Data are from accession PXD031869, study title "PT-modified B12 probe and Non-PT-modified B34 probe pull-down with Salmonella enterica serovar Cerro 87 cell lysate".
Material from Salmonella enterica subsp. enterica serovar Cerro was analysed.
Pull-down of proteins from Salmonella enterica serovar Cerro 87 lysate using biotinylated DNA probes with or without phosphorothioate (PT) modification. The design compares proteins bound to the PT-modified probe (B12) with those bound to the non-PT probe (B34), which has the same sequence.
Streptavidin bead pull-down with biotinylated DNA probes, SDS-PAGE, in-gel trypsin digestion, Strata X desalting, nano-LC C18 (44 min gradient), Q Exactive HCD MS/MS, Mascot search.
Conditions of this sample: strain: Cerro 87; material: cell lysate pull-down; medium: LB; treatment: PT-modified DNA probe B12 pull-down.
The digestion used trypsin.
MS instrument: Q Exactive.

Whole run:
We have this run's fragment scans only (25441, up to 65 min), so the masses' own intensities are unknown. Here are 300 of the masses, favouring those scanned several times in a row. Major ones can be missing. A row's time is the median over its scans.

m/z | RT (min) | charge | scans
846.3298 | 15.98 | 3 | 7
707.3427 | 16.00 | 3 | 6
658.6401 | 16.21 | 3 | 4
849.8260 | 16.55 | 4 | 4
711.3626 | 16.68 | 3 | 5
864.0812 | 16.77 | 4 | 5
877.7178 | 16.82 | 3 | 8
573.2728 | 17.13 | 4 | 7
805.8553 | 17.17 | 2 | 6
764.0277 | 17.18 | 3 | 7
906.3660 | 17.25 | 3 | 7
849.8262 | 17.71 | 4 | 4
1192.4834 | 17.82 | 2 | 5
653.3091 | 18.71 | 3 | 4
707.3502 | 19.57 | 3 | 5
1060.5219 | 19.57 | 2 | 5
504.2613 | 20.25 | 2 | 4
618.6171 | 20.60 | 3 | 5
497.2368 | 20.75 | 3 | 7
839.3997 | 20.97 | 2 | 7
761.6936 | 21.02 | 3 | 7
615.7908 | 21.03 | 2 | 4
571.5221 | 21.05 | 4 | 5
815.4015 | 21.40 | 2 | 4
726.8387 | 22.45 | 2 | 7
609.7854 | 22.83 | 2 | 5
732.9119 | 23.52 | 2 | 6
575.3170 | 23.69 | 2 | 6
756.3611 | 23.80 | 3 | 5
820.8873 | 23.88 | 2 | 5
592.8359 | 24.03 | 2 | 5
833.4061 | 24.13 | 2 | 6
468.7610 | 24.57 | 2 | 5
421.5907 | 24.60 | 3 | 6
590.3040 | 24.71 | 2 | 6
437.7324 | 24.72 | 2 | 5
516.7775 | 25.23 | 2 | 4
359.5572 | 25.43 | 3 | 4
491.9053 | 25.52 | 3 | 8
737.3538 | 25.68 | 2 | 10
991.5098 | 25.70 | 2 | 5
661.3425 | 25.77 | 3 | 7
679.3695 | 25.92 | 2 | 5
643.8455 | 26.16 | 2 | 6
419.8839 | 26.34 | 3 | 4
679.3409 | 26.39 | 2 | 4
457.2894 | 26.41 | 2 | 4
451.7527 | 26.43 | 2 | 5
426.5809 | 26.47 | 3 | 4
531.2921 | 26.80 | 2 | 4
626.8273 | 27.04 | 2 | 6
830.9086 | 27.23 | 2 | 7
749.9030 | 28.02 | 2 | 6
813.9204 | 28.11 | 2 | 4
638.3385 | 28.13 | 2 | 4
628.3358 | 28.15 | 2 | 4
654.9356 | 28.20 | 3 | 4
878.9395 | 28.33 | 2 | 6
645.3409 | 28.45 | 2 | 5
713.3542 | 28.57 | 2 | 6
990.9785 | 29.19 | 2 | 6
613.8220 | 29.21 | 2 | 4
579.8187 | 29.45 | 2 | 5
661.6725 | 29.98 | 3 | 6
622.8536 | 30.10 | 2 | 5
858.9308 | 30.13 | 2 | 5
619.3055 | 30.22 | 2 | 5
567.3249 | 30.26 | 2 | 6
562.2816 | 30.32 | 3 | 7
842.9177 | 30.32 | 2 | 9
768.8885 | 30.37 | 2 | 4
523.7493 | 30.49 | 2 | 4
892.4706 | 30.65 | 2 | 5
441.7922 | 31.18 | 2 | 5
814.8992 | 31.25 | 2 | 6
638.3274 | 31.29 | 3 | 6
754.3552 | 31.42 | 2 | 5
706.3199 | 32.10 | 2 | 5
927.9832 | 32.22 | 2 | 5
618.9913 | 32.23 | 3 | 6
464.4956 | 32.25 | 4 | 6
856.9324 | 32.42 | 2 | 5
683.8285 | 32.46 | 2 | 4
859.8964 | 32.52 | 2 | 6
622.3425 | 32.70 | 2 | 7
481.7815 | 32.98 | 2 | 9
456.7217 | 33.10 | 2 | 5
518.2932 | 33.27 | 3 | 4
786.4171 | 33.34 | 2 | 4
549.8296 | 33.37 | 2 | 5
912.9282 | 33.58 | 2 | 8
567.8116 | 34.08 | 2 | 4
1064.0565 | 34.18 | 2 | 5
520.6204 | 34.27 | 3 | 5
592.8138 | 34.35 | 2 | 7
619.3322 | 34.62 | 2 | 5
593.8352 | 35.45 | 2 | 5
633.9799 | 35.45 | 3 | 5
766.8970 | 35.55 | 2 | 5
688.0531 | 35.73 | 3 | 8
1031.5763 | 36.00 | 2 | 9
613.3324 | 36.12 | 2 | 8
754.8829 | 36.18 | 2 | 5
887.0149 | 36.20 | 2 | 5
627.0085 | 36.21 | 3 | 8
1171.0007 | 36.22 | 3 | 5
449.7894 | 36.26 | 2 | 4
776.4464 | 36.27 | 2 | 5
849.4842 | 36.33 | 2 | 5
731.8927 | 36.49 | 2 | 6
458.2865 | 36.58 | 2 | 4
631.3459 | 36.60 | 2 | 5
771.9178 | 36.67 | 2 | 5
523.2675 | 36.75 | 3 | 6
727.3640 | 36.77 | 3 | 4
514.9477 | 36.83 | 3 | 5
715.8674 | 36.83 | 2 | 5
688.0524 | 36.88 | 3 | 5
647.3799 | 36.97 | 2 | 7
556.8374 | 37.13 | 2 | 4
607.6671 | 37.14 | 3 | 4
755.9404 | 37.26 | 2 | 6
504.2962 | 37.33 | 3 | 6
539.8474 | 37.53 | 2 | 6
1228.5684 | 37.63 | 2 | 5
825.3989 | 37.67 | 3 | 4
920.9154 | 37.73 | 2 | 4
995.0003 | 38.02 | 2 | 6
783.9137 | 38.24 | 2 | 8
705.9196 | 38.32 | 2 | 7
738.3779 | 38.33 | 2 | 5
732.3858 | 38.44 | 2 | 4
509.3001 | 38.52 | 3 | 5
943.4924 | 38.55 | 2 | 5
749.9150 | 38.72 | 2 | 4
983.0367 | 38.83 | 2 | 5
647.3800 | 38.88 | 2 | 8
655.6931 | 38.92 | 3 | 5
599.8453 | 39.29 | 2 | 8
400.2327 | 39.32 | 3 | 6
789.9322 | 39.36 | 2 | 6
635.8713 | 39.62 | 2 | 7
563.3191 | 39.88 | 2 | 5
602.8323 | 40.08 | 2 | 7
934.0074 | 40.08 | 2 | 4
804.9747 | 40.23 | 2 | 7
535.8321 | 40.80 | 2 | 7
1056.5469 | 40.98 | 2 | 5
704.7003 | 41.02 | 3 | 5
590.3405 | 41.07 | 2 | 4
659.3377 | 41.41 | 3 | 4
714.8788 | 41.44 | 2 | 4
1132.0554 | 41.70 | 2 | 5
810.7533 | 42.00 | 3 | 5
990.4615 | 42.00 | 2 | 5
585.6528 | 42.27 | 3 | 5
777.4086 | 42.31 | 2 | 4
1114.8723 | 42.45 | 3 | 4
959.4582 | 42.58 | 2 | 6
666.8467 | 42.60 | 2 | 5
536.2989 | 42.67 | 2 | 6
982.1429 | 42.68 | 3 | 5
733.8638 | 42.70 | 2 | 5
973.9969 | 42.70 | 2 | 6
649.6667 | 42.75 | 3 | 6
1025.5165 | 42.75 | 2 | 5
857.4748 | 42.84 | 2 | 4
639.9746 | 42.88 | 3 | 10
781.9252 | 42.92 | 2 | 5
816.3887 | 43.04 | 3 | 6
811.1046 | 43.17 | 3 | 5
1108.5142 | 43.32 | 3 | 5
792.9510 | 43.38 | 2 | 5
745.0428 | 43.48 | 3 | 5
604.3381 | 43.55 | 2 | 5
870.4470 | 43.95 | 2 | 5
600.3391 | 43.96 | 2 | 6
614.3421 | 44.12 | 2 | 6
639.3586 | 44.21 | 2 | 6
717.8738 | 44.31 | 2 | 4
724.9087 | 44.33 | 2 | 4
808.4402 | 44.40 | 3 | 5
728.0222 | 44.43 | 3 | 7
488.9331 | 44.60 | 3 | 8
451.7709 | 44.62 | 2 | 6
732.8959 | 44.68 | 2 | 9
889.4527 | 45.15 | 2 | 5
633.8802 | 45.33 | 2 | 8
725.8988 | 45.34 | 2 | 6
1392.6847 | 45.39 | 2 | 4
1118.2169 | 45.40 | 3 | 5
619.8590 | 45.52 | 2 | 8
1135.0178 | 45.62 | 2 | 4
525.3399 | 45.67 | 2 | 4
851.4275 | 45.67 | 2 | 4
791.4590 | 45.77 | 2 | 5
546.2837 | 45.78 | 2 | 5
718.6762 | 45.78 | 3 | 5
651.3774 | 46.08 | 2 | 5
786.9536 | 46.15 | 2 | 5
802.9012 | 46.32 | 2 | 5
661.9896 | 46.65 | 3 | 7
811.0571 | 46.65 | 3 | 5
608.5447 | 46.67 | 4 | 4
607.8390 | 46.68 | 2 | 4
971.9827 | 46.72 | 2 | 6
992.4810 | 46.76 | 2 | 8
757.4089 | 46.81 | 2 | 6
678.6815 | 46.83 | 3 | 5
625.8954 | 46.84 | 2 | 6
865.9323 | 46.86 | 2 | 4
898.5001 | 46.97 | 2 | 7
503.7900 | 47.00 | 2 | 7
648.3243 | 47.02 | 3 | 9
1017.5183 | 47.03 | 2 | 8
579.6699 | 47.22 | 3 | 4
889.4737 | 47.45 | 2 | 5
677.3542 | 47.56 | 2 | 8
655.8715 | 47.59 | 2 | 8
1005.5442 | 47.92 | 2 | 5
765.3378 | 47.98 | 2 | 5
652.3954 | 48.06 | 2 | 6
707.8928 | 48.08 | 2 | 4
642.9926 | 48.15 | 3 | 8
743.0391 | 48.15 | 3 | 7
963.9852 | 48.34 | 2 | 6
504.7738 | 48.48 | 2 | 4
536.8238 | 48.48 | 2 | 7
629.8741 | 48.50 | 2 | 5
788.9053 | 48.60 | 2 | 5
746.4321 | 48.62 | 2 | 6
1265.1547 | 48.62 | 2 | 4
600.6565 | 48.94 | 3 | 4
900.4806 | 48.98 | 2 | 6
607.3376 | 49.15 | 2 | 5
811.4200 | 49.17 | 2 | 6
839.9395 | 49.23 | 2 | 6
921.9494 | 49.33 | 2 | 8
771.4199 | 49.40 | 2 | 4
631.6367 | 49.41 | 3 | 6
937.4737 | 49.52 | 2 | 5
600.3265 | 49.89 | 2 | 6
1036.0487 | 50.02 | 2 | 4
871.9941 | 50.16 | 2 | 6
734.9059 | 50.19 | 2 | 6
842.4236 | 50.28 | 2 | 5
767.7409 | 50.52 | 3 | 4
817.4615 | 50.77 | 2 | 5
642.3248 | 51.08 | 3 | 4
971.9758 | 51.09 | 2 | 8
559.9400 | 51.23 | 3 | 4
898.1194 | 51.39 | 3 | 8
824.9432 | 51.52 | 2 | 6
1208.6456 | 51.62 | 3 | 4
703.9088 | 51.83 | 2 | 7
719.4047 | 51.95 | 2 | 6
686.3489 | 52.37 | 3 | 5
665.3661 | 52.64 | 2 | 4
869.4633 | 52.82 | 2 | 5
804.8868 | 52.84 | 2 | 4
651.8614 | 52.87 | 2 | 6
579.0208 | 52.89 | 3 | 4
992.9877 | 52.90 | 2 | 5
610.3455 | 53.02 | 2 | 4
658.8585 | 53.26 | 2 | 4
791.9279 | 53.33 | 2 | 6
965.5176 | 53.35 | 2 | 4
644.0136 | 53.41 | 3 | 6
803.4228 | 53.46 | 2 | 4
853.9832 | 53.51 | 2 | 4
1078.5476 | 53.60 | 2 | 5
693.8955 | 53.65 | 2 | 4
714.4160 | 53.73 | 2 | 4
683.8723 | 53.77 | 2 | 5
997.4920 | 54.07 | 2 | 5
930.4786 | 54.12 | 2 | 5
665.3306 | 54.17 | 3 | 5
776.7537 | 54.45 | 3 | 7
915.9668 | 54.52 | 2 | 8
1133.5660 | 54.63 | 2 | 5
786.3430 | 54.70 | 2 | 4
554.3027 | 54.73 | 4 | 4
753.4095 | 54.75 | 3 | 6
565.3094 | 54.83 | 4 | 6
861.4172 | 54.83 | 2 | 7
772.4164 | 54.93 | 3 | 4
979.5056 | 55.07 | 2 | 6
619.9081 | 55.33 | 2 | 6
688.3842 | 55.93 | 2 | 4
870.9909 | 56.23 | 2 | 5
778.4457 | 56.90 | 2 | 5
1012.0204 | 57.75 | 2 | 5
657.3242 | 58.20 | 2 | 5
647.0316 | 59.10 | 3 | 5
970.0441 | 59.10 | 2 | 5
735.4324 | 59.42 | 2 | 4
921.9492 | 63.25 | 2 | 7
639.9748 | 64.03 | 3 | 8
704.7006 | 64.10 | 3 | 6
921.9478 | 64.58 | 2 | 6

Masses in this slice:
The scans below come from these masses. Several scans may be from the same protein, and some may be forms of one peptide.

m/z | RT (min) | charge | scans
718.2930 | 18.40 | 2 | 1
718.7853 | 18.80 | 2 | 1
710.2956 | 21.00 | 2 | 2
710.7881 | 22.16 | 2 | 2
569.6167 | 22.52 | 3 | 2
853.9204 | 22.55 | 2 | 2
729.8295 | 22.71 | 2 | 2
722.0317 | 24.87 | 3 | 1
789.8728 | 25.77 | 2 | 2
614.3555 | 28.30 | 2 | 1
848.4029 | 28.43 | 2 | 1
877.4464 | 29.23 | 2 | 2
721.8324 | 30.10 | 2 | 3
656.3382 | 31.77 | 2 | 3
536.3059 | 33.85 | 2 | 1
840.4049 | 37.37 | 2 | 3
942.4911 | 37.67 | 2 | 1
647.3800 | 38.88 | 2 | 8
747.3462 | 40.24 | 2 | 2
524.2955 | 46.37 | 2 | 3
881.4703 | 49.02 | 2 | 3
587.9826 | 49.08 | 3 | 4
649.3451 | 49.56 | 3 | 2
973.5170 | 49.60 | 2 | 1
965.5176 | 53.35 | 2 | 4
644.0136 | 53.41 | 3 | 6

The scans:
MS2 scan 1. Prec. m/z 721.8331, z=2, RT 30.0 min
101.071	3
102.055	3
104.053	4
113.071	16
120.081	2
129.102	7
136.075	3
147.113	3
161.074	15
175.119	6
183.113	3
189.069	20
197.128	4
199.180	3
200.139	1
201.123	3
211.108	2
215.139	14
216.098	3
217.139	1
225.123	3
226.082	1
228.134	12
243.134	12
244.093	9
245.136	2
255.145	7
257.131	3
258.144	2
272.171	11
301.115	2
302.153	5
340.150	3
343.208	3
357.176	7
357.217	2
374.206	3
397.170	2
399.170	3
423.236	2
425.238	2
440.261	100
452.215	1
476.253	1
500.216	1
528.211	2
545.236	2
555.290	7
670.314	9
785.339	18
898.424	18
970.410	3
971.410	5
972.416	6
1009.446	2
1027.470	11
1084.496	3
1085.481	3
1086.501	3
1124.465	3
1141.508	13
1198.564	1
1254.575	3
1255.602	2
Peak annotations: y1 175.119, y2 272.171, y3 343.208, y4 440.261, y5 555.290, y6 670.314, y7 785.339, y8 898.424, y9 1027.470, y10 1141.508, b2 189.069, b3 302.153, b5 545.236, y2-NH3 255.145, y4-NH3 423.236, b4-NH3 399.170, b5-NH3 528.211, a2 161.074, LN-CO internal 200.139, EL-CO internal 215.139, NE-CO internal 216.098, EL-H2O internal 225.123, NE-H2O internal 226.082, LN internal 228.134, EL internal 243.134, NE internal 244.093, LNE internal 357.176, Imm-E 102.055, Imm-M 104.053
Rank 1: GMLNELDDDPAPR (0.99)

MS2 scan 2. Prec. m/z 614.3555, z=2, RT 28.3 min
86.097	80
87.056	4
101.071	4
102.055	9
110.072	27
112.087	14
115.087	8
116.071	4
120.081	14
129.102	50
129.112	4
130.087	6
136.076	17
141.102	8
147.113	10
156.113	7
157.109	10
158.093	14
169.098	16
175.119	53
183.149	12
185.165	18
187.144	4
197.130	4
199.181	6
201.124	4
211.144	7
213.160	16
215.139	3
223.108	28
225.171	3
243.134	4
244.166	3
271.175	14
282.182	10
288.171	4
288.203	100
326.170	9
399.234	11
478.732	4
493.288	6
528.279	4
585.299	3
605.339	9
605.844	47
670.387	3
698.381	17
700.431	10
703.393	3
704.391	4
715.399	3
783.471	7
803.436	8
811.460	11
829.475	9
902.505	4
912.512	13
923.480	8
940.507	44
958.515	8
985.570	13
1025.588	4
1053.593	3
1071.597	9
Peak annotations: y1 175.119, y2 288.203, y6 700.431, y7 829.475, y8 958.515, y9 1071.597, b3 399.234, b4 528.279, b5 585.299, b6 698.381, b7 811.460, b8 940.507, b9 1053.593, y1-H2O 157.109, y1-NH3 158.093, y2-NH3 271.175, b8-NH3 923.480, a1 129.112, a6 670.387, a7 783.471, a8 912.512, precursor-NH3^2 605.844, LE-CO internal 215.139, LE internal 243.134, Imm-L/I 86.097, Imm-E 102.055, Imm-R-NH3 112.087
Rank 1: RLEEGLIELR (0.99)

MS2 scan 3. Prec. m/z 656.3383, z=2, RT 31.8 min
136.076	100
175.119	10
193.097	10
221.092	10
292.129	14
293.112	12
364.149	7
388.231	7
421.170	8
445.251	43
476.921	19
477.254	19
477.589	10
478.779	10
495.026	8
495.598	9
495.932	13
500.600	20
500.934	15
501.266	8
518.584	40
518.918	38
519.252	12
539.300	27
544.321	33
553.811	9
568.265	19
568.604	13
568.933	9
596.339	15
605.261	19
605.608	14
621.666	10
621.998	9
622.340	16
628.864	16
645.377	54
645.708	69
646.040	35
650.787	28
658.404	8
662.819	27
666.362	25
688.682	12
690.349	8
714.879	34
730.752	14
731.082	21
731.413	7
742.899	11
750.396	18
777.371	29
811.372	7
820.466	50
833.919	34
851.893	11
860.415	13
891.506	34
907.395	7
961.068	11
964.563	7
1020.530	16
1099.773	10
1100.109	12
Peak annotations: y1 175.119, y4 388.231, y5 445.251, y6 544.321, y8 820.466, y9 891.506, b3 292.129, b4 421.170, YEA internal 364.149, Imm-Y 136.076
Rank 1: AGYEAYLVGGGVR (0.99)

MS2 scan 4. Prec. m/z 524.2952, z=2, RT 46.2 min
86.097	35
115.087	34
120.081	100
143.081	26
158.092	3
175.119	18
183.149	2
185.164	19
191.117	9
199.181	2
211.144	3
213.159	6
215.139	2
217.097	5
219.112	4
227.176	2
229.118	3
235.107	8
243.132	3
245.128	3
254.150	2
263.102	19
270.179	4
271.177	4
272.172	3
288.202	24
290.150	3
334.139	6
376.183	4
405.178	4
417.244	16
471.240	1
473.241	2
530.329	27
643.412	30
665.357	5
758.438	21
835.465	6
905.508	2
Peak annotations: y1 175.119, y2 288.202, y3 417.244, y4 530.329, y5 643.412, y6 758.438, y7 905.508, b2 143.081, b3 290.150, b4 405.178, y1-NH3 158.092, y2-NH3 271.177, a2 115.087, AF-CO internal 191.117, LL-CO internal 199.181, LE-CO internal 215.139, AF internal 219.112, LL internal 227.176, DL internal 229.118, FD-CO internal 235.107, LE internal 243.132, FD internal 263.102, AFD internal 334.139, FDL internal 376.183, DLLE internal 471.240, Imm-L/I 86.097, Imm-F 120.081
Rank 1: AAFDLLELR (0.99)

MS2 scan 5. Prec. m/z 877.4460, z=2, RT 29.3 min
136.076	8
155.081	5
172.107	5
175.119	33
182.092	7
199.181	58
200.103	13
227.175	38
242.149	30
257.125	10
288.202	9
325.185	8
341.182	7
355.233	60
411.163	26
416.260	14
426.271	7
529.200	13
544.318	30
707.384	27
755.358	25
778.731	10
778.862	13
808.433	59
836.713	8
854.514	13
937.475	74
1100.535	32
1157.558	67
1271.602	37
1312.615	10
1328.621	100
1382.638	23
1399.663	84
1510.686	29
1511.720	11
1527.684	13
Peak annotations: y1 175.119, y2 288.202, y3 416.260, y4 544.318, y5 707.384, y6 808.433, y7 937.475, y8 1100.535, y9 1157.558, y10 1271.602, y11 1328.621, y12 1399.663, b2 227.175, b3 355.233, b4 426.271, y12-NH3 1382.638, y13-NH3 1510.686, y13-H2O^2 755.358, a2 199.181, QA-CO internal 172.107, QA internal 200.103, LQ internal 242.149, QQ internal 257.125, Imm-Y 136.076
Rank 1: LLQAGNGYETYQQLR (0.99)

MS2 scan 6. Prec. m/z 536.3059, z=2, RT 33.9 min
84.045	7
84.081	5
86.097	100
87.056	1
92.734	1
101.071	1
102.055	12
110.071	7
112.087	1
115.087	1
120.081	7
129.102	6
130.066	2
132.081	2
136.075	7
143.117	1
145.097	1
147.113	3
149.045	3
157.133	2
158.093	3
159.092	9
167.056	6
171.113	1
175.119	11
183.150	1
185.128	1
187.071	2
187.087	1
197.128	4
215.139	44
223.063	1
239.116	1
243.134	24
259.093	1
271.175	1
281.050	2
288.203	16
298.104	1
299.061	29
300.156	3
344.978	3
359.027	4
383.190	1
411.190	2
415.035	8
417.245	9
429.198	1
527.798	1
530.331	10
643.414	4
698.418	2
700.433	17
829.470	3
Against scan 2, the neutral mass is about 156.10 Da lighter. The peaks in common include scan 2's y1, y2, y6 and y7. Moved by the same mass: that scan's b3 to 243.134 (b2 here), b5 to 429.198 (b4 here).
Peak annotations: y1 175.119, y2 288.203, y3 417.245, y4 530.331, y5 643.414, y6 700.433, y7 829.470, b2 243.134, b4 429.198, y1-NH3 158.093, y2-NH3 271.175, b4-H2O 411.190, a2 215.139, precursor-NH3^2 527.798, GL-CO internal 143.117, GL internal 171.113, EG internal 187.071, EE internal 259.093, EGL internal 300.156, Imm-E-H2O 84.045, Imm-L/I 86.097, Imm-E 102.055, Imm-R-NH3 112.087
Rank 1: LEEGLIELR (0.99)

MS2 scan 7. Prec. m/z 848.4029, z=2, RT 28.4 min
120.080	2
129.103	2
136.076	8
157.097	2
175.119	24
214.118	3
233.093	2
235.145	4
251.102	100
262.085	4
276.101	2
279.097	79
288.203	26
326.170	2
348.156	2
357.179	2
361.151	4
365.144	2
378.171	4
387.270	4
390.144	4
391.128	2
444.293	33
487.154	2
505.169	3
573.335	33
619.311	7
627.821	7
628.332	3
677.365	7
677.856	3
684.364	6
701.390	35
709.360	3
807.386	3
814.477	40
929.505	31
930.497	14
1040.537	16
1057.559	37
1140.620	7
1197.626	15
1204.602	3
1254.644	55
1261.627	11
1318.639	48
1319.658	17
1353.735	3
Peak annotations: y1 175.119, y2 288.203, y3 387.270, y4 444.293, y5 573.335, y6 701.390, y7 814.477, y8 929.505, y9 1057.559, y10 1204.602, y11 1261.627, y12 1318.639, y13^2 709.360, b2 279.097, b3 378.171, y6-NH3 684.364, y9-NH3 1040.537, y11-CH4SO 1197.626, y12-CH4SO 1254.644, y13-CH4SO^2 677.365, a2 251.102, VG-CO internal 129.103, VG internal 157.097, VGG internal 214.118, GGM[Oxidation] internal 262.085, M[Oxidation]Q internal 276.101, QDL internal 357.179, VGGM[Oxidation] internal 361.151, GGM[Oxidation]Q internal 390.144, M[Oxidation]QD internal 391.128, Imm-Y 136.076
Rank 1: DYVGGM[Oxidation]QDLQEGVIR (0.99)

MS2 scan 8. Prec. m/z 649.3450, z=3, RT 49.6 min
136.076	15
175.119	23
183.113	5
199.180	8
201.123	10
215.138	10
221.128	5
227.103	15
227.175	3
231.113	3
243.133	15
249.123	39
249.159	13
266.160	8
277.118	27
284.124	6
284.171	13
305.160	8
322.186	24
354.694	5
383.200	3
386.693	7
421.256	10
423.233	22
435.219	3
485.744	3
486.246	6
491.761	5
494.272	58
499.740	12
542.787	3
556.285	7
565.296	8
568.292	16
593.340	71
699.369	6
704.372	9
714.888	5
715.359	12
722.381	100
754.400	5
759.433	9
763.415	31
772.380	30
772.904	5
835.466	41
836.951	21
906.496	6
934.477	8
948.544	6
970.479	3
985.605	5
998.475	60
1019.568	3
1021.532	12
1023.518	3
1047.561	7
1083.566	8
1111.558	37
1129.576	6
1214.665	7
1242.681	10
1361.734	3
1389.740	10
Peak annotations: y1 175.119, y3 423.233, y4 494.272, y5 593.340, y6 722.381, y7 835.466, y8 948.544, b3 322.186, b4 421.256, b5 568.292, b6 715.359, b7 772.380, b7^2 386.693, b8^2 435.219, b9 998.475, b9^2 499.740, b10 1111.558, b10^2 556.285, y2-NH3 305.160, y6-H2O 704.372, b9-CH4SO 934.477, b10-CH4SO 1047.561, a9 970.479, a10 1083.566, II-CO internal 199.180, EI-CO internal 215.138, TF-CO internal 221.128, PE internal 227.103, II internal 227.175, TF-H2O internal 231.113, EI internal 243.133, TF internal 249.123, GPE internal 284.124
Rank 1: LAHVM[Oxidation]FGPEIIEVATFR (0.99)

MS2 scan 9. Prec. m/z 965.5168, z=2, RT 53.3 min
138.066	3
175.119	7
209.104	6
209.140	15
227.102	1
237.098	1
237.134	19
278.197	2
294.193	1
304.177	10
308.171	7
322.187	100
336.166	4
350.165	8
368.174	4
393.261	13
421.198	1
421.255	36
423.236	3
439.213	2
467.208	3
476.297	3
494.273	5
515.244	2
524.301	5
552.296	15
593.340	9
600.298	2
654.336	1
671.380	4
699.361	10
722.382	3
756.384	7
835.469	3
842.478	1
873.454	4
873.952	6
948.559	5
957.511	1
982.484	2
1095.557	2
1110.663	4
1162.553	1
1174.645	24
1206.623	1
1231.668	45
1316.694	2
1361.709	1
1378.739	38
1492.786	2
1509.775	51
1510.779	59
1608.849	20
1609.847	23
Against scan 8, this peptide measures about 15.99 Da lighter. Recurring here: scan 8's b4, y1, y3, y4, y5, y6, y7 and y8. Moved by the same mass: that scan's b5 to 552.296, b6 to 699.361, b7 to 756.384, b9 to 982.484, b10 to 1095.557.
Peak annotations: y1 175.119, y3 423.236, y4 494.273, y5 593.340, y6 722.382, y7 835.469, y8 948.559, y10 1174.645, y11 1231.668, y12 1378.739, y13 1509.775, y15^2 873.454, b3 322.187, b4 421.255, b5 552.296, b6 699.361, b7 756.384, b9 982.484, b10 1095.557, b15 1608.849, y12-NH3 1361.709, b3-H2O 304.177, a3 294.193, a4 393.261, a5 524.301, AH internal 209.104, HV-CO internal 209.140, PE internal 227.102, HV internal 237.134, AHV internal 308.171, HVM internal 368.174, AHVM internal 439.213, HVMF internal 515.244, y15^2 M+1 873.952, y13 M+1 1510.779, b15 M+1 1609.847
Rank 1: LAHVMFGPEIIEVATFR (0.99)

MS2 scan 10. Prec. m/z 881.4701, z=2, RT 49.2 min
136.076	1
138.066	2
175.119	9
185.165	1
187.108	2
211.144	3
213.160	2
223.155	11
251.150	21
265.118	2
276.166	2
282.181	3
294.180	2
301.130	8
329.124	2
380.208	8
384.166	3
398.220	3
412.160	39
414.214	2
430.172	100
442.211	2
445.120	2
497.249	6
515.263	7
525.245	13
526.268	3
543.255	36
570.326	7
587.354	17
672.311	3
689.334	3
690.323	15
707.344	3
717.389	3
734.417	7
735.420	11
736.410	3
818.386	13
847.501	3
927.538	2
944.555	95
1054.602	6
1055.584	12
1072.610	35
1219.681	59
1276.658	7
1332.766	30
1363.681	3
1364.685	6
Peak annotations: y1 175.119, y2 276.166, y5 587.354, y6 734.417, y7 847.501, y8 944.555, y9 1072.610, y10 1219.681, y11 1332.766, y12^2 735.420, b3 430.172, b4 543.255, b5 690.323, b6 818.386, y5-NH3 570.326, y6-NH3 717.389, y8-NH3 927.538, y9-H2O 1054.602, y9-NH3 1055.584, b3-H2O 412.160, b4-H2O 525.245, b5-H2O 672.311, a2 265.118, a4 515.263, PL internal 211.144, HL-CO internal 223.155, HL internal 251.150, YH internal 301.130, HLF internal 398.220, YHL internal 414.214, Imm-Y 136.076
Rank 1: EYHLFQPLFPTITR (0.99)

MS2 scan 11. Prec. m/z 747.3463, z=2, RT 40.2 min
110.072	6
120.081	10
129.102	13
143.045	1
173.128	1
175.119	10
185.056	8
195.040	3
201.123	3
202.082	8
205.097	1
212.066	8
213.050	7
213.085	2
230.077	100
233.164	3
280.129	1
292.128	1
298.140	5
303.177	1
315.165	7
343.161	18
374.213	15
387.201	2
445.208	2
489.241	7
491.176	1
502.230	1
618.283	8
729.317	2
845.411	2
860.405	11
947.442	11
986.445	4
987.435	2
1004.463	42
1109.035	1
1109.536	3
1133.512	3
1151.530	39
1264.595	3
Peak annotations: y1 175.119, y2 303.177, y3 374.213, y4 489.241, y5 618.283, y7 860.405, y8 947.442, y9 1004.463, y10 1151.530, b2 230.077, b3 343.161, y6-H2O 729.317, y9-H2O 986.445, y10-H2O 1133.512, b2-H2O 212.066, b2-NH3 213.050, b9-H2O 987.435, a2 202.082, a3 315.165, SI-CO internal 173.128, SI internal 201.123, FG internal 205.097, FGS internal 292.128, Imm-F 120.081
Rank 1: DNIFGSIEEDAQR (0.99)

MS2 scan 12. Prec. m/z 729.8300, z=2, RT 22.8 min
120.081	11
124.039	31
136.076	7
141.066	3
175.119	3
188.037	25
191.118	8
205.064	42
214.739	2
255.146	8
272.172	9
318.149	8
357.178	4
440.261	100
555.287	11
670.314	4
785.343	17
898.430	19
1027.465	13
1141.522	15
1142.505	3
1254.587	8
Against scan 1, the neutral mass is about 15.99 Da heavier. Shared peaks include scan 1's y2, y4, y5, y6, y7, y8, y9 and y10. Shifted by that mass: that scan's b2 to 205.064, b3 to 318.149.
Peak annotations: y1 175.119, y2 272.172, y4 440.261, y5 555.287, y6 670.314, y7 785.343, y8 898.430, y9 1027.465, y10 1141.522, y11 1254.587, b2 205.064, b3 318.149, y2-NH3 255.146, b2-CH4SO 141.066, LNE internal 357.178
Rank 1: GM[Oxidation]LNELDDDPAPR (0.99)

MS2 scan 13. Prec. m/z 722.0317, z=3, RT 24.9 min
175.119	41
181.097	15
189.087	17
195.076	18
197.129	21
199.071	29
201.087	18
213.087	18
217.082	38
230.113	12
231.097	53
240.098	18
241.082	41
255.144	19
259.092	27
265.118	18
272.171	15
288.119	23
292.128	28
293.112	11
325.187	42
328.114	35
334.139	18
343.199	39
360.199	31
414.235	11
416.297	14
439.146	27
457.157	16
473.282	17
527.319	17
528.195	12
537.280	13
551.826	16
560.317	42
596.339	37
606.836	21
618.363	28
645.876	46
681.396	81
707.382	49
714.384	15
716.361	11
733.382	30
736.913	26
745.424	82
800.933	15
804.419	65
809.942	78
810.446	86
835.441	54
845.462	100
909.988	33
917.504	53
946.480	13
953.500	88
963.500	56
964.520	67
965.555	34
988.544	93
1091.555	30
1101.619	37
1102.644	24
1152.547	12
Peak annotations: y1 175.119, y2 272.171, y10^2 596.339, y11^2 645.876, y12^2 681.396, y13^2 745.424, y14^2 809.942, y15^2 845.462, y16^2 909.988, y17^2 953.500, b2 259.092, y2-NH3 255.144, y13-NH3^2 736.913, y14-H2O^2 800.933, b2-H2O 241.082, b3-H2O 328.114, b4-H2O 457.157, b5-H2O 528.195, a2 231.097, precursor-NH3^3 716.361, ES-CO internal 189.087, ES-H2O internal 199.071, EA internal 201.087, ES internal 217.082, SEA internal 288.119, y14^2 M+1 810.446
Rank 1: EESEAEQAVARPHMTIIPR (0.99)

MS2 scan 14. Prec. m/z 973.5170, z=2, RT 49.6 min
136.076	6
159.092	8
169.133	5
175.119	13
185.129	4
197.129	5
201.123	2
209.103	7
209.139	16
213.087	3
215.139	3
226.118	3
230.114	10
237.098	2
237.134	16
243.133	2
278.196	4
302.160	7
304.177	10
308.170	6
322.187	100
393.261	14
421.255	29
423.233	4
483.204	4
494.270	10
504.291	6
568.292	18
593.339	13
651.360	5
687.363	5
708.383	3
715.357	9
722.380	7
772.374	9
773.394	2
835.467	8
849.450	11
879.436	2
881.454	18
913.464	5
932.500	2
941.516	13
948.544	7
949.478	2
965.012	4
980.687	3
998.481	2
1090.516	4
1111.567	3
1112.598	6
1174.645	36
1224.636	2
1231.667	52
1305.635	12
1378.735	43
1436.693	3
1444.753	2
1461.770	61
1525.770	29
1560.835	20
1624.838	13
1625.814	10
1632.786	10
The same neutral mass as scan 8, at another charge and at about the same time. Recurring here: scan 8's b10, y1, y3, y4, y5, y6, y7 and y8.
Peak annotations: y1 175.119, y3 423.233, y4 494.270, y5 593.339, y6 722.380, y7 835.467, y8 948.544, y10 1174.645, y11 1231.667, y12 1378.735, y13 1525.770, y15^2 881.454, b2 185.129, b3 322.187, b4 421.255, b5 568.292, b6 715.357, b7 772.374, b9 998.481, b10 1111.567, b11 1224.636, b15 1624.838, y13-CH4SO 1461.770, y14-CH4SO 1560.835, y15-CH4SO^2 849.450, b3-H2O 304.177, b5-CH4SO 504.291, b6-CH4SO 651.360, b7-CH4SO 708.383, a4 393.261, a6 687.363, precursor-CH4SO^2 941.516, precursor-NH3^2 965.012, AH internal 209.103, HV-CO internal 209.139, EI-CO internal 215.139, HV internal 237.134, EI internal 243.133, AHV internal 308.170
Rank 1: LAHVM[Oxidation]FGPEIIEVATFR (0.99)

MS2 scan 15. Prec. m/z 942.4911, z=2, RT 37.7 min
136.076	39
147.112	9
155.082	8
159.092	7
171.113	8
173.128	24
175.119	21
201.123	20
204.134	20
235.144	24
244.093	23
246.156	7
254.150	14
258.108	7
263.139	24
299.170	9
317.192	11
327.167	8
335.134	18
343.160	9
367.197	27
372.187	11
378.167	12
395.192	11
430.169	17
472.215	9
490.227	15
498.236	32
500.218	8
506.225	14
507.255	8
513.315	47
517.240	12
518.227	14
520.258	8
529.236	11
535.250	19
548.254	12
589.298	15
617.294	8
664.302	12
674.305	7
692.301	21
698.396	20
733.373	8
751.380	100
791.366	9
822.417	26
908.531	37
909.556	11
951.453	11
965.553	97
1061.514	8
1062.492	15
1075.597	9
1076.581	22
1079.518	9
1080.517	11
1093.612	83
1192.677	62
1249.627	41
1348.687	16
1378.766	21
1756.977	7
Peak annotations: y1 175.119, y2 246.156, y3 317.192, y5 513.315, y7 698.396, y9 908.531, y10 965.553, y11 1093.612, y12 1192.677, y13 1378.766, b2 263.139, b3 378.167, b4 506.225, b5 692.301, b6 791.366, y11-NH3 1076.581, a2 235.144, GP internal 155.082, LG internal 171.113, DQ internal 244.093, LGQ internal 299.170, VDQ internal 343.160, DQW internal 430.169, Imm-Y 136.076, Imm-W 159.092
Rank 1: YVDQWVQGPLGQPVAAR (0.99)
Another precursor seems to contribute: SLGNYVGIQEAPGVMYGK, 2+, precursor 941.97. Ions: y1 147.112, b2 201.123, y2 204.134, y3 367.197, b4 372.187, y4 498.236, b5 535.250, y7 751.380, y8 822.417, y10 1079.518, y12 1249.627, y13 1348.687

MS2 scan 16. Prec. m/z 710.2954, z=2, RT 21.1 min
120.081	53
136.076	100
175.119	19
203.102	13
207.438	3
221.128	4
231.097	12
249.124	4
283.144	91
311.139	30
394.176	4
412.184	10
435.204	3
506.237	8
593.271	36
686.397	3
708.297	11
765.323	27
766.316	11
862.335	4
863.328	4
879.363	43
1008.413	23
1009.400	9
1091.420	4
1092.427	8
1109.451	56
Peak annotations: y1 175.119, y3 435.204, y4 506.237, y5 593.271, y6 708.297, y7 765.323, y8 879.363, y9 1008.413, y10 1109.451, b2 311.139, b3 412.184, y8-NH3 862.335, y10-NH3 1092.427, b3-H2O 394.176, a2 283.144, TE-CO internal 203.102, FT-CO internal 221.128, TE internal 231.097, FT internal 249.124, Imm-F 120.081, Imm-Y 136.076
Rank 1: YFTENGDSAMER (0.99)

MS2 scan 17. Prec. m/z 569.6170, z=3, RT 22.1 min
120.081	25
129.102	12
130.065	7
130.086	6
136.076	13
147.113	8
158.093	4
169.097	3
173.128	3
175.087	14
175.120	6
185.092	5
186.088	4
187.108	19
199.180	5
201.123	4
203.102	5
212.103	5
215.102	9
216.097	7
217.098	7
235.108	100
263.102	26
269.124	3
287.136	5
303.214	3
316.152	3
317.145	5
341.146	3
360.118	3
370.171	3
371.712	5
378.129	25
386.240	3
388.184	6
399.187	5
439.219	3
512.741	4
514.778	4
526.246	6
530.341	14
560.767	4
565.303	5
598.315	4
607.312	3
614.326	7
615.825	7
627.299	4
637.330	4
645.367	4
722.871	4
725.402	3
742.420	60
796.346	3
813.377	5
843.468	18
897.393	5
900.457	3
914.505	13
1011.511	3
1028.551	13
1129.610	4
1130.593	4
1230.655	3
Peak annotations: y1 147.113, y2 303.214, y4 530.341, y5 645.367, y6 742.420, y6^2 371.712, y7 843.468, y8 914.505, y9 1028.551, y9^2 514.778, y10^2 565.303, y11^2 615.825, y13^2 722.871, b2 263.102, b3 378.129, y1-H2O 129.102, y1-NH3 130.086, y11-NH3^2 607.312, b3-H2O 360.118, a2 235.108, NA-CO internal 158.093, VT-CO internal 173.128, TT-H2O internal 185.092, NA internal 186.088, DV-CO internal 187.108, VT internal 201.123, TT internal 203.102, DV internal 215.102, TN internal 216.097, TNA-H2O internal 269.124, TNA internal 287.136, DVT internal 316.152, TTN internal 317.145, PDQ internal 341.146, TTNA internal 388.184, Imm-F 120.081
Rank 1: DFDVTTNATPDQVRK (0.99)

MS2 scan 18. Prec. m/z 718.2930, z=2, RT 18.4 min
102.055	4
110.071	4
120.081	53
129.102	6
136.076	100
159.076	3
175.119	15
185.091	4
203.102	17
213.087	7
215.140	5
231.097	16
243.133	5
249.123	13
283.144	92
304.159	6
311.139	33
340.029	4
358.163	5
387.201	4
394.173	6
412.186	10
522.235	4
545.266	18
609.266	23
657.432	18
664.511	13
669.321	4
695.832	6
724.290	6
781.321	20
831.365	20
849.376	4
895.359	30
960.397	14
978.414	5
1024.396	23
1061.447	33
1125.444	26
Relative to scan 16, the neutral mass is about 16.00 Da heavier. Shared peaks include scan 16's b2, b3 and y1. Moved by the same mass: that scan's y4 to 522.235, y5 to 609.266, y6 to 724.290, y7 to 781.321, y8 to 895.359.
Peak annotations: y1 175.119, y2 304.159, y4 522.235, y5 609.266, y6 724.290, y7 781.321, y8 895.359, y9 1024.396, y10 1125.444, b2 311.139, b3 412.186, y3-CH4SO 387.201, y5-CH4SO 545.266, y9-CH4SO 960.397, y10-CH4SO 1061.447, b3-H2O 394.173, a2 283.144, SA internal 159.076, TE-CO internal 203.102, TE-H2O internal 213.087, TE internal 231.097, FT internal 249.123, Imm-E 102.055, Imm-F 120.081, Imm-Y 136.076
Rank 1: YFTENGDSAM[Oxidation]ER (0.99)

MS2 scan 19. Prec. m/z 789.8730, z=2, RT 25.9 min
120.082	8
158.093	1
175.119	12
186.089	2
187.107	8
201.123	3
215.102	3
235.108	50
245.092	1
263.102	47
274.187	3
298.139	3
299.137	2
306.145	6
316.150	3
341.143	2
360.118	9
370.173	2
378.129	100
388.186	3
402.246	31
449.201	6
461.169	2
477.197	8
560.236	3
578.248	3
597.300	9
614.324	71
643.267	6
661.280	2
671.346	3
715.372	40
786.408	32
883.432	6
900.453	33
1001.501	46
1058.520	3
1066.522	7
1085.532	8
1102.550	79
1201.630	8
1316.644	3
Relative to scan 17, the neutral mass is about 128.10 Da lighter. Shared peaks include that scan's b2 and b3. Moved by the same mass: scan 17's y2 to 175.119 (y1 here), y4 to 402.246 (y3 here), y6 to 614.324 (y5 here), y7 to 715.372 (y6 here), y8 to 786.408 (y7 here).
Peak annotations: y1 175.119, y2 274.187, y3 402.246, y5 614.324, y6 715.372, y7 786.408, y8 900.453, y9 1001.501, y10 1102.550, y12 1316.644, b2 263.102, b3 378.129, b4 477.197, b5 578.248, y1-NH3 158.093, y5-NH3 597.300, y8-NH3 883.432, b2-H2O 245.092, b3-H2O 360.118, b5-H2O 560.236, b6-H2O 661.280, a2 235.108, a4 449.201, NA internal 186.089, DV-CO internal 187.107, VT internal 201.123, DV internal 215.102, DVT-H2O internal 298.139, DVT internal 316.150, PDQ internal 341.143, TTNA internal 388.186, Imm-F 120.082
Rank 1: DFDVTTNATPDQVR (0.99)

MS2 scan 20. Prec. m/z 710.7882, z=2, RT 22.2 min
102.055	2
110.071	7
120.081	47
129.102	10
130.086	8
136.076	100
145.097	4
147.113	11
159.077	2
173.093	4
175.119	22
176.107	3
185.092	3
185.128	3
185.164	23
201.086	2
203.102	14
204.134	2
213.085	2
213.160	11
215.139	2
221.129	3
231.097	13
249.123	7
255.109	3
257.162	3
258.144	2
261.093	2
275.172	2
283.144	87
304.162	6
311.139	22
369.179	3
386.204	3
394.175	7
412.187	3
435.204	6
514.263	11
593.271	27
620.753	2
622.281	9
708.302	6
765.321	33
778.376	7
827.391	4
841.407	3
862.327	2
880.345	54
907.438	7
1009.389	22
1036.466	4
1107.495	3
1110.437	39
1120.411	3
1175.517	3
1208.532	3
Against scan 16, the neutral mass is about 0.99 Da heavier. Shared peaks include that scan's b2, b3, y1, y3, y5, y6 and y7. Moved by the same mass: scan 16's y8 to 880.345, y9 to 1009.389, y10 to 1110.437.
Peak annotations: y1 175.119, y2 304.162, y3 435.204, y5 593.271, y6 708.302, y7 765.321, y8 880.345, y9 1009.389, y10 1110.437, b2 311.139, b3 412.187, b3-H2O 394.175, a2 283.144, SA internal 159.077, TE-CO internal 203.102, TE-H2O internal 213.085, FT-CO internal 221.129, TE internal 231.097, FT internal 249.123, ME internal 261.093, Imm-E 102.055, Imm-F 120.081, Imm-Y 136.076
Rank 1: YFTEN[Deamidated]GDSAMER (0.99)

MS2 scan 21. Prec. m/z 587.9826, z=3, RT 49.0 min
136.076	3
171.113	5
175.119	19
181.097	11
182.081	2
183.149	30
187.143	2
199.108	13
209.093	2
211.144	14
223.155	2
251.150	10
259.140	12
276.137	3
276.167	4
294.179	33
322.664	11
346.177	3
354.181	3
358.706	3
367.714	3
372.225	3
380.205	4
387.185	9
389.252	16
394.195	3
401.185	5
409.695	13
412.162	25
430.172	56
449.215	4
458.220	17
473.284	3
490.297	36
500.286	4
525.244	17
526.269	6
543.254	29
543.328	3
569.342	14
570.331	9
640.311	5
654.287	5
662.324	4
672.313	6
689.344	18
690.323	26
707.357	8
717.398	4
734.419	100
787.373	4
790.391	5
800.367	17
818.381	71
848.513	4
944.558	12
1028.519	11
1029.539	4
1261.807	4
The same neutral mass as scan 10, at another charge and at about the same time. The peaks in common include that scan's b3, b4, b5, b6, y1, y2, y6 and y8.
Peak annotations: y1 175.119, y2 276.167, y3 389.252, y4 490.297, y5^2 294.179, y6 734.419, y6^2 367.714, y8 944.558, b3 430.172, b4 543.254, b5 690.323, b6 818.381, b6^2 409.695, b7^2 458.220, b8 1028.519, y2-NH3 259.140, y3-NH3 372.225, y5-H2O 569.342, y6-NH3 717.398, y6-H2O^2 358.706, b3-H2O 412.162, b4-H2O 525.244, b5-H2O 672.313, b6-H2O 800.367, b6-NH3^2 401.185, b7-H2O^2 449.215, a6 790.391, PT-CO internal 171.113, PT-H2O internal 181.097, PL-CO internal 183.149, PT internal 199.108, PL internal 211.144, HL-CO internal 223.155, HL internal 251.150, FQ internal 276.137, FPT internal 346.177, Imm-Y 136.076
Rank 1: EYHLFQPLFPTITR (0.99)

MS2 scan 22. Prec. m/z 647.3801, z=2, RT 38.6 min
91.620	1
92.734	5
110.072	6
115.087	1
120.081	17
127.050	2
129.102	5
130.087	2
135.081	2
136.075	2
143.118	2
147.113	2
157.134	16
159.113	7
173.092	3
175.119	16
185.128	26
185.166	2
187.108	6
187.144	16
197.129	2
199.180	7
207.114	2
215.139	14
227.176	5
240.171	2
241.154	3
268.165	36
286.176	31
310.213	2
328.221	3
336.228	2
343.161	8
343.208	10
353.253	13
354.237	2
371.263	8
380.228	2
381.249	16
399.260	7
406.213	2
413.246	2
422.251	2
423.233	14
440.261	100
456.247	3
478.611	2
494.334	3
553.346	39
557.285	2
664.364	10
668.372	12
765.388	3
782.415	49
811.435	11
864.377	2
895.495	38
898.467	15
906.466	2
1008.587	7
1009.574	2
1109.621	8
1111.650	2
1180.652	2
Peak annotations: y1 175.119, y3 343.208, y4 440.261, y5 553.346, y6 668.372, y7 782.415, y8 895.495, y9 1008.587, y10 1109.621, b2 185.128, b3 286.176, b4 399.260, y4-H2O 422.251, y4-NH3 423.233, y7-NH3 765.388, b3-H2O 268.165, b4-H2O 381.249, b5-H2O 494.334, a2 157.134, a4 371.263, AT internal 173.092, TL-CO internal 187.144, TL-H2O internal 197.129, LL-CO internal 199.180, TL internal 215.139, LL internal 227.176, TLL-H2O internal 310.213, TLL internal 328.221, LND internal 343.161, LLND internal 456.247
Rank 1: LATLLNDIPPAR (0.99)

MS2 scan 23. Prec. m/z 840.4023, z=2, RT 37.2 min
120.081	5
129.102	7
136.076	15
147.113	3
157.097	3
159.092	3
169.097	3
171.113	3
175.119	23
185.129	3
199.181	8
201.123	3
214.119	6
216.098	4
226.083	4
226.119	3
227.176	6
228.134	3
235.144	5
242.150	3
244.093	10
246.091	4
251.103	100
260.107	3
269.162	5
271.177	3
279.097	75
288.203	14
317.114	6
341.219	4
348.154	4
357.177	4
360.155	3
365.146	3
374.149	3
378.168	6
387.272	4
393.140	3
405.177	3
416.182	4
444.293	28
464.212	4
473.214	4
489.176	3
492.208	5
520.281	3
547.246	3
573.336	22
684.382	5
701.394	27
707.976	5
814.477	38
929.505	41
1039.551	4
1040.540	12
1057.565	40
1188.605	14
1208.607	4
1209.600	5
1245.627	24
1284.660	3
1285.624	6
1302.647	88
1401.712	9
Relative to scan 7, this peptide measures about 16.00 Da lighter. The peaks in common include scan 7's y2, y3, y4, y5, y6, y7, y8 and y9. Shifted by that mass: that scan's y10 to 1188.605, y11 to 1245.627, y12 to 1302.647.
Peak annotations: y1 175.119, y2 288.203, y3 387.272, y4 444.293, y5 573.336, y6 701.394, y7 814.477, y8 929.505, y9 1057.565, y10 1188.605, y11 1245.627, y12 1302.647, y13 1401.712, b2 279.097, b3 378.168, b5 492.208, y2-NH3 271.177, y9-H2O 1039.551, y9-NH3 1040.540, y9-H2O^2 520.281, y12-NH3 1285.624, b3-H2O 360.155, a2 251.103, a5 464.212, VG-CO internal 129.102, VG internal 157.097, VGG internal 214.119, QD-CO internal 216.098, LQ internal 242.150, QD internal 244.093, GGM internal 246.091, MQ internal 260.107, QDL internal 357.177, GGMQ internal 374.149, Imm-Y 136.076
Rank 1: DYVGGMQDLQEGVIR (0.90)

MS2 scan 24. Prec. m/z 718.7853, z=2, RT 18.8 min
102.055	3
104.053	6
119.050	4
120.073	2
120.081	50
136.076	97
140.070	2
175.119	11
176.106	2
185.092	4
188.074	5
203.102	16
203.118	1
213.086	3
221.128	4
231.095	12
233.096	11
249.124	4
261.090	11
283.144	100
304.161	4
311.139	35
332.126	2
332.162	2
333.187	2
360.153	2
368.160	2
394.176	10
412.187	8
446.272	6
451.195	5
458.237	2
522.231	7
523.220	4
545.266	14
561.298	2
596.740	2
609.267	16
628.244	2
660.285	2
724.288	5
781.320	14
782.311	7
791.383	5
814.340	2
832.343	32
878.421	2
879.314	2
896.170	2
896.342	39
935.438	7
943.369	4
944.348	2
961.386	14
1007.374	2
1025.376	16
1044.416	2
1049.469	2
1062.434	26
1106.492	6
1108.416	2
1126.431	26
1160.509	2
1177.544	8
Compared with scan 18, this peptide measures about 0.98 Da heavier. The peaks in common include scan 18's b2, b3, y1, y2, y4, y5, y6 and y7. Moved by the same mass: that scan's y8 to 896.342, y9 to 1025.376, y10 to 1126.431.
Peak annotations: y1 175.119, y2 304.161, y3 451.195, y4 522.231, y5 609.267, y6 724.288, y7 781.320, y8 896.342, y9 1025.376, y10 1126.431, b2 311.139, b3 412.187, y4-CH4SO 458.237, y5-CH4SO 545.266, y8-CH4SO 832.343, y8-NH3 879.314, y9-CH4SO 961.386, y9-H2O 1007.374, y10-CH4SO 1062.434, y10-H2O 1108.416, y11-H2O^2 628.244, b3-H2O 394.176, b4-H2O 523.220, a2 283.144, FT-CO internal 221.128, FT internal 249.124, Imm-E 102.055, Imm-M 104.053, Imm-F 120.081, Imm-Y 136.076
Rank 1: YFTEN[Deamidated]GDSAM[Oxidation]ER (0.98)

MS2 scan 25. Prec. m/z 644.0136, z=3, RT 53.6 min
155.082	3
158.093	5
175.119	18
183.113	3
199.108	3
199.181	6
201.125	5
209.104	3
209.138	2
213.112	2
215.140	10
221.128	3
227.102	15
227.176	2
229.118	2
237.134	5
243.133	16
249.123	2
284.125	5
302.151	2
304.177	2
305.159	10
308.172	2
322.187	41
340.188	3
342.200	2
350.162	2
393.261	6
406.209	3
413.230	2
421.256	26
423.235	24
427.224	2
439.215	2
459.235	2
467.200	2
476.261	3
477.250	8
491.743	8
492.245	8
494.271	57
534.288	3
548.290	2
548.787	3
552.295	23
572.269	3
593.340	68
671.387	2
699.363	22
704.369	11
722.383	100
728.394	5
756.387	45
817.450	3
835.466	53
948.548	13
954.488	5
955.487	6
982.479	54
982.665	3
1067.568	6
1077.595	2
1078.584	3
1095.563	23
Same neutral mass as scan 9, in a different charge state and at about the same time. The peaks in common include that scan's b10, y1, y3, y4, y5, y6, y7 and y8.
Peak annotations: y1 175.119, y3 423.235, y4 494.271, y5 593.340, y6 722.383, y7 835.466, y8 948.548, y9 1077.595, b3 322.187, b4 421.256, b5 552.295, b6 699.363, b7 756.387, b8^2 427.224, b9 982.479, b9^2 491.743, b10 1095.563, b10^2 548.290, y1-NH3 158.093, y2-NH3 305.159, y3-NH3 406.209, y4-H2O 476.261, y4-NH3 477.250, y6-H2O 704.369, y7-H2O 817.450, b3-H2O 304.177, b5-H2O 534.288, a4 393.261, a7 728.394, a9 954.488, a10 1067.568, GP internal 155.082, PE-CO internal 199.108, II-CO internal 199.181, AH internal 209.104, HV-CO internal 209.138, EI-CO internal 215.140, TF-CO internal 221.128, PE internal 227.102, II internal 227.176, EV internal 229.118, HV internal 237.134, EI internal 243.133, TF internal 249.123, GPE internal 284.125, FGP internal 302.151, AHV internal 308.172, PEI internal 340.188, IEV internal 342.200, AHVM internal 439.215, b9^2 M+1 492.245, b10^2 M+1 548.787, a9 M+1 955.487
Rank 1: LAHVMFGPEIIEVATFR (0.98)

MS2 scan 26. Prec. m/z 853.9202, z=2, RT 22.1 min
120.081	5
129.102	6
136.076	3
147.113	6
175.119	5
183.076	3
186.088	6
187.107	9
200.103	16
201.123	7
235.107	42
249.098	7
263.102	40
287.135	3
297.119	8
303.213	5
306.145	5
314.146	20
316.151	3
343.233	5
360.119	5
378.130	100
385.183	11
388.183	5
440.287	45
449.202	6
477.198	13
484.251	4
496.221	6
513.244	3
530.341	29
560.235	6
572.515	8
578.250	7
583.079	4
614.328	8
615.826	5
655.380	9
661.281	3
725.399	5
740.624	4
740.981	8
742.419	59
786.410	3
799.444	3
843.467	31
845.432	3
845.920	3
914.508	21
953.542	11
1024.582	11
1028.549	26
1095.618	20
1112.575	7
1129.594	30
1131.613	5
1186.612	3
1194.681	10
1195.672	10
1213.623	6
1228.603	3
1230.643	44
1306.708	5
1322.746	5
The same neutral mass as scan 17, at another charge and at about the same time. The peaks in common include that scan's y1, y2, y4, y6, y7, y8, y9 and y11^2.
Peak annotations: y1 147.113, y2 303.213, y4 530.341, y6 742.419, y7 843.467, y8 914.508, y9 1028.549, y10 1129.594, y11 1230.643, y11^2 615.826, b2 263.102, b3 378.130, b4 477.198, b5 578.250, y1-H2O 129.102, y6-NH3 725.399, y10-NH3 1112.575, y11-NH3 1213.623, b3-H2O 360.119, b5-H2O 560.235, b6-H2O 661.281, a2 235.107, a4 449.202, NA internal 186.088, VT internal 201.123, TNA internal 287.135, DVT internal 316.151, TTNA internal 388.183, Imm-F 120.081
Rank 1: DFDVTTNATPDQVRK (0.99)

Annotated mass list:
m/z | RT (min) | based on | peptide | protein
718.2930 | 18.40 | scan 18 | YFTENGDSAM[Oxidation]ER | pcnB
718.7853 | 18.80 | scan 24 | YFTEN[Deamidated]GDSAM[Oxidation]ER | pcnB
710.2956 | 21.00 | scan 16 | YFTENGDSAMER | pcnB
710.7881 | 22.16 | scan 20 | YFTEN[Deamidated]GDSAMER | pcnB
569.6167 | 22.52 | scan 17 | DFDVTTNATPDQVRK | pcnB
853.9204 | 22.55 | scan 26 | DFDVTTNATPDQVRK | pcnB
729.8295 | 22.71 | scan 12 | GM[Oxidation]LNELDDDPAPR | pcnB
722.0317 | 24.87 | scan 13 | EESEAEQAVARPHMTIIPR | pcnB
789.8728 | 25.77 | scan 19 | DFDVTTNATPDQVR | pcnB
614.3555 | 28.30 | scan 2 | RLEEGLIELR | C4-dicarboxylate transporter (A0A2T9QD49)
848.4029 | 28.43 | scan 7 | DYVGGM[Oxidation]QDLQEGVIR | pcnB
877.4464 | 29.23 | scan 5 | LLQAGNGYETYQQLR | pcnB
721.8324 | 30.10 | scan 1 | GMLNELDDDPAPR | pcnB
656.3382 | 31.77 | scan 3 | AGYEAYLVGGGVR | pcnB
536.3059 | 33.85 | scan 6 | LEEGLIELR | C4-dicarboxylate transporter (A0A2T9QD49)
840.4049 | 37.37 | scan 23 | DYVGGMQDLQEGVIR | pcnB
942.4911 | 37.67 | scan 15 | YVDQWVQGPLGQPVAAR | Glycerate kinase (A0A2T9QCR0)
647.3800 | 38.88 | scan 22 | LATLLNDIPPAR | pcnB
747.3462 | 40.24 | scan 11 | DNIFGSIEEDAQR | pcnB
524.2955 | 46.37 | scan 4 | AAFDLLELR | pcnB
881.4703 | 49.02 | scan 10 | EYHLFQPLFPTITR | pcnB
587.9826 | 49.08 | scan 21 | EYHLFQPLFPTITR | pcnB
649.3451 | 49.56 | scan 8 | LAHVM[Oxidation]FGPEIIEVATFR | pcnB
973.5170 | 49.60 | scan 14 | LAHVM[Oxidation]FGPEIIEVATFR | pcnB
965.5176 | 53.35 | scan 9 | LAHVMFGPEIIEVATFR | pcnB
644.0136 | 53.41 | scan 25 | LAHVMFGPEIIEVATFR | pcnB

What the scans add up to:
- Scans 1, 3, 4, 5, 7, 8, 9, 10, 11, 12, 13, 14, 16, 17, 18, 19, 20, 21, 22, 23, 24, 25 and 26: 13 peptides of Poly(A) polymerase I (pcnB, Q8ZRQ8). These scans cover residues 16-34, 58-70, 80-94, 108-124, 148-160, 179-193, 234-245, 253-293, 399-407 and 436-448 of its 465 residues.
- Scans 2 and 6: 2 peptides of C4-dicarboxylate transporter (A6E75_02035, A0A2T9QD49). These scans cover residues 203-212 of its 433 residues.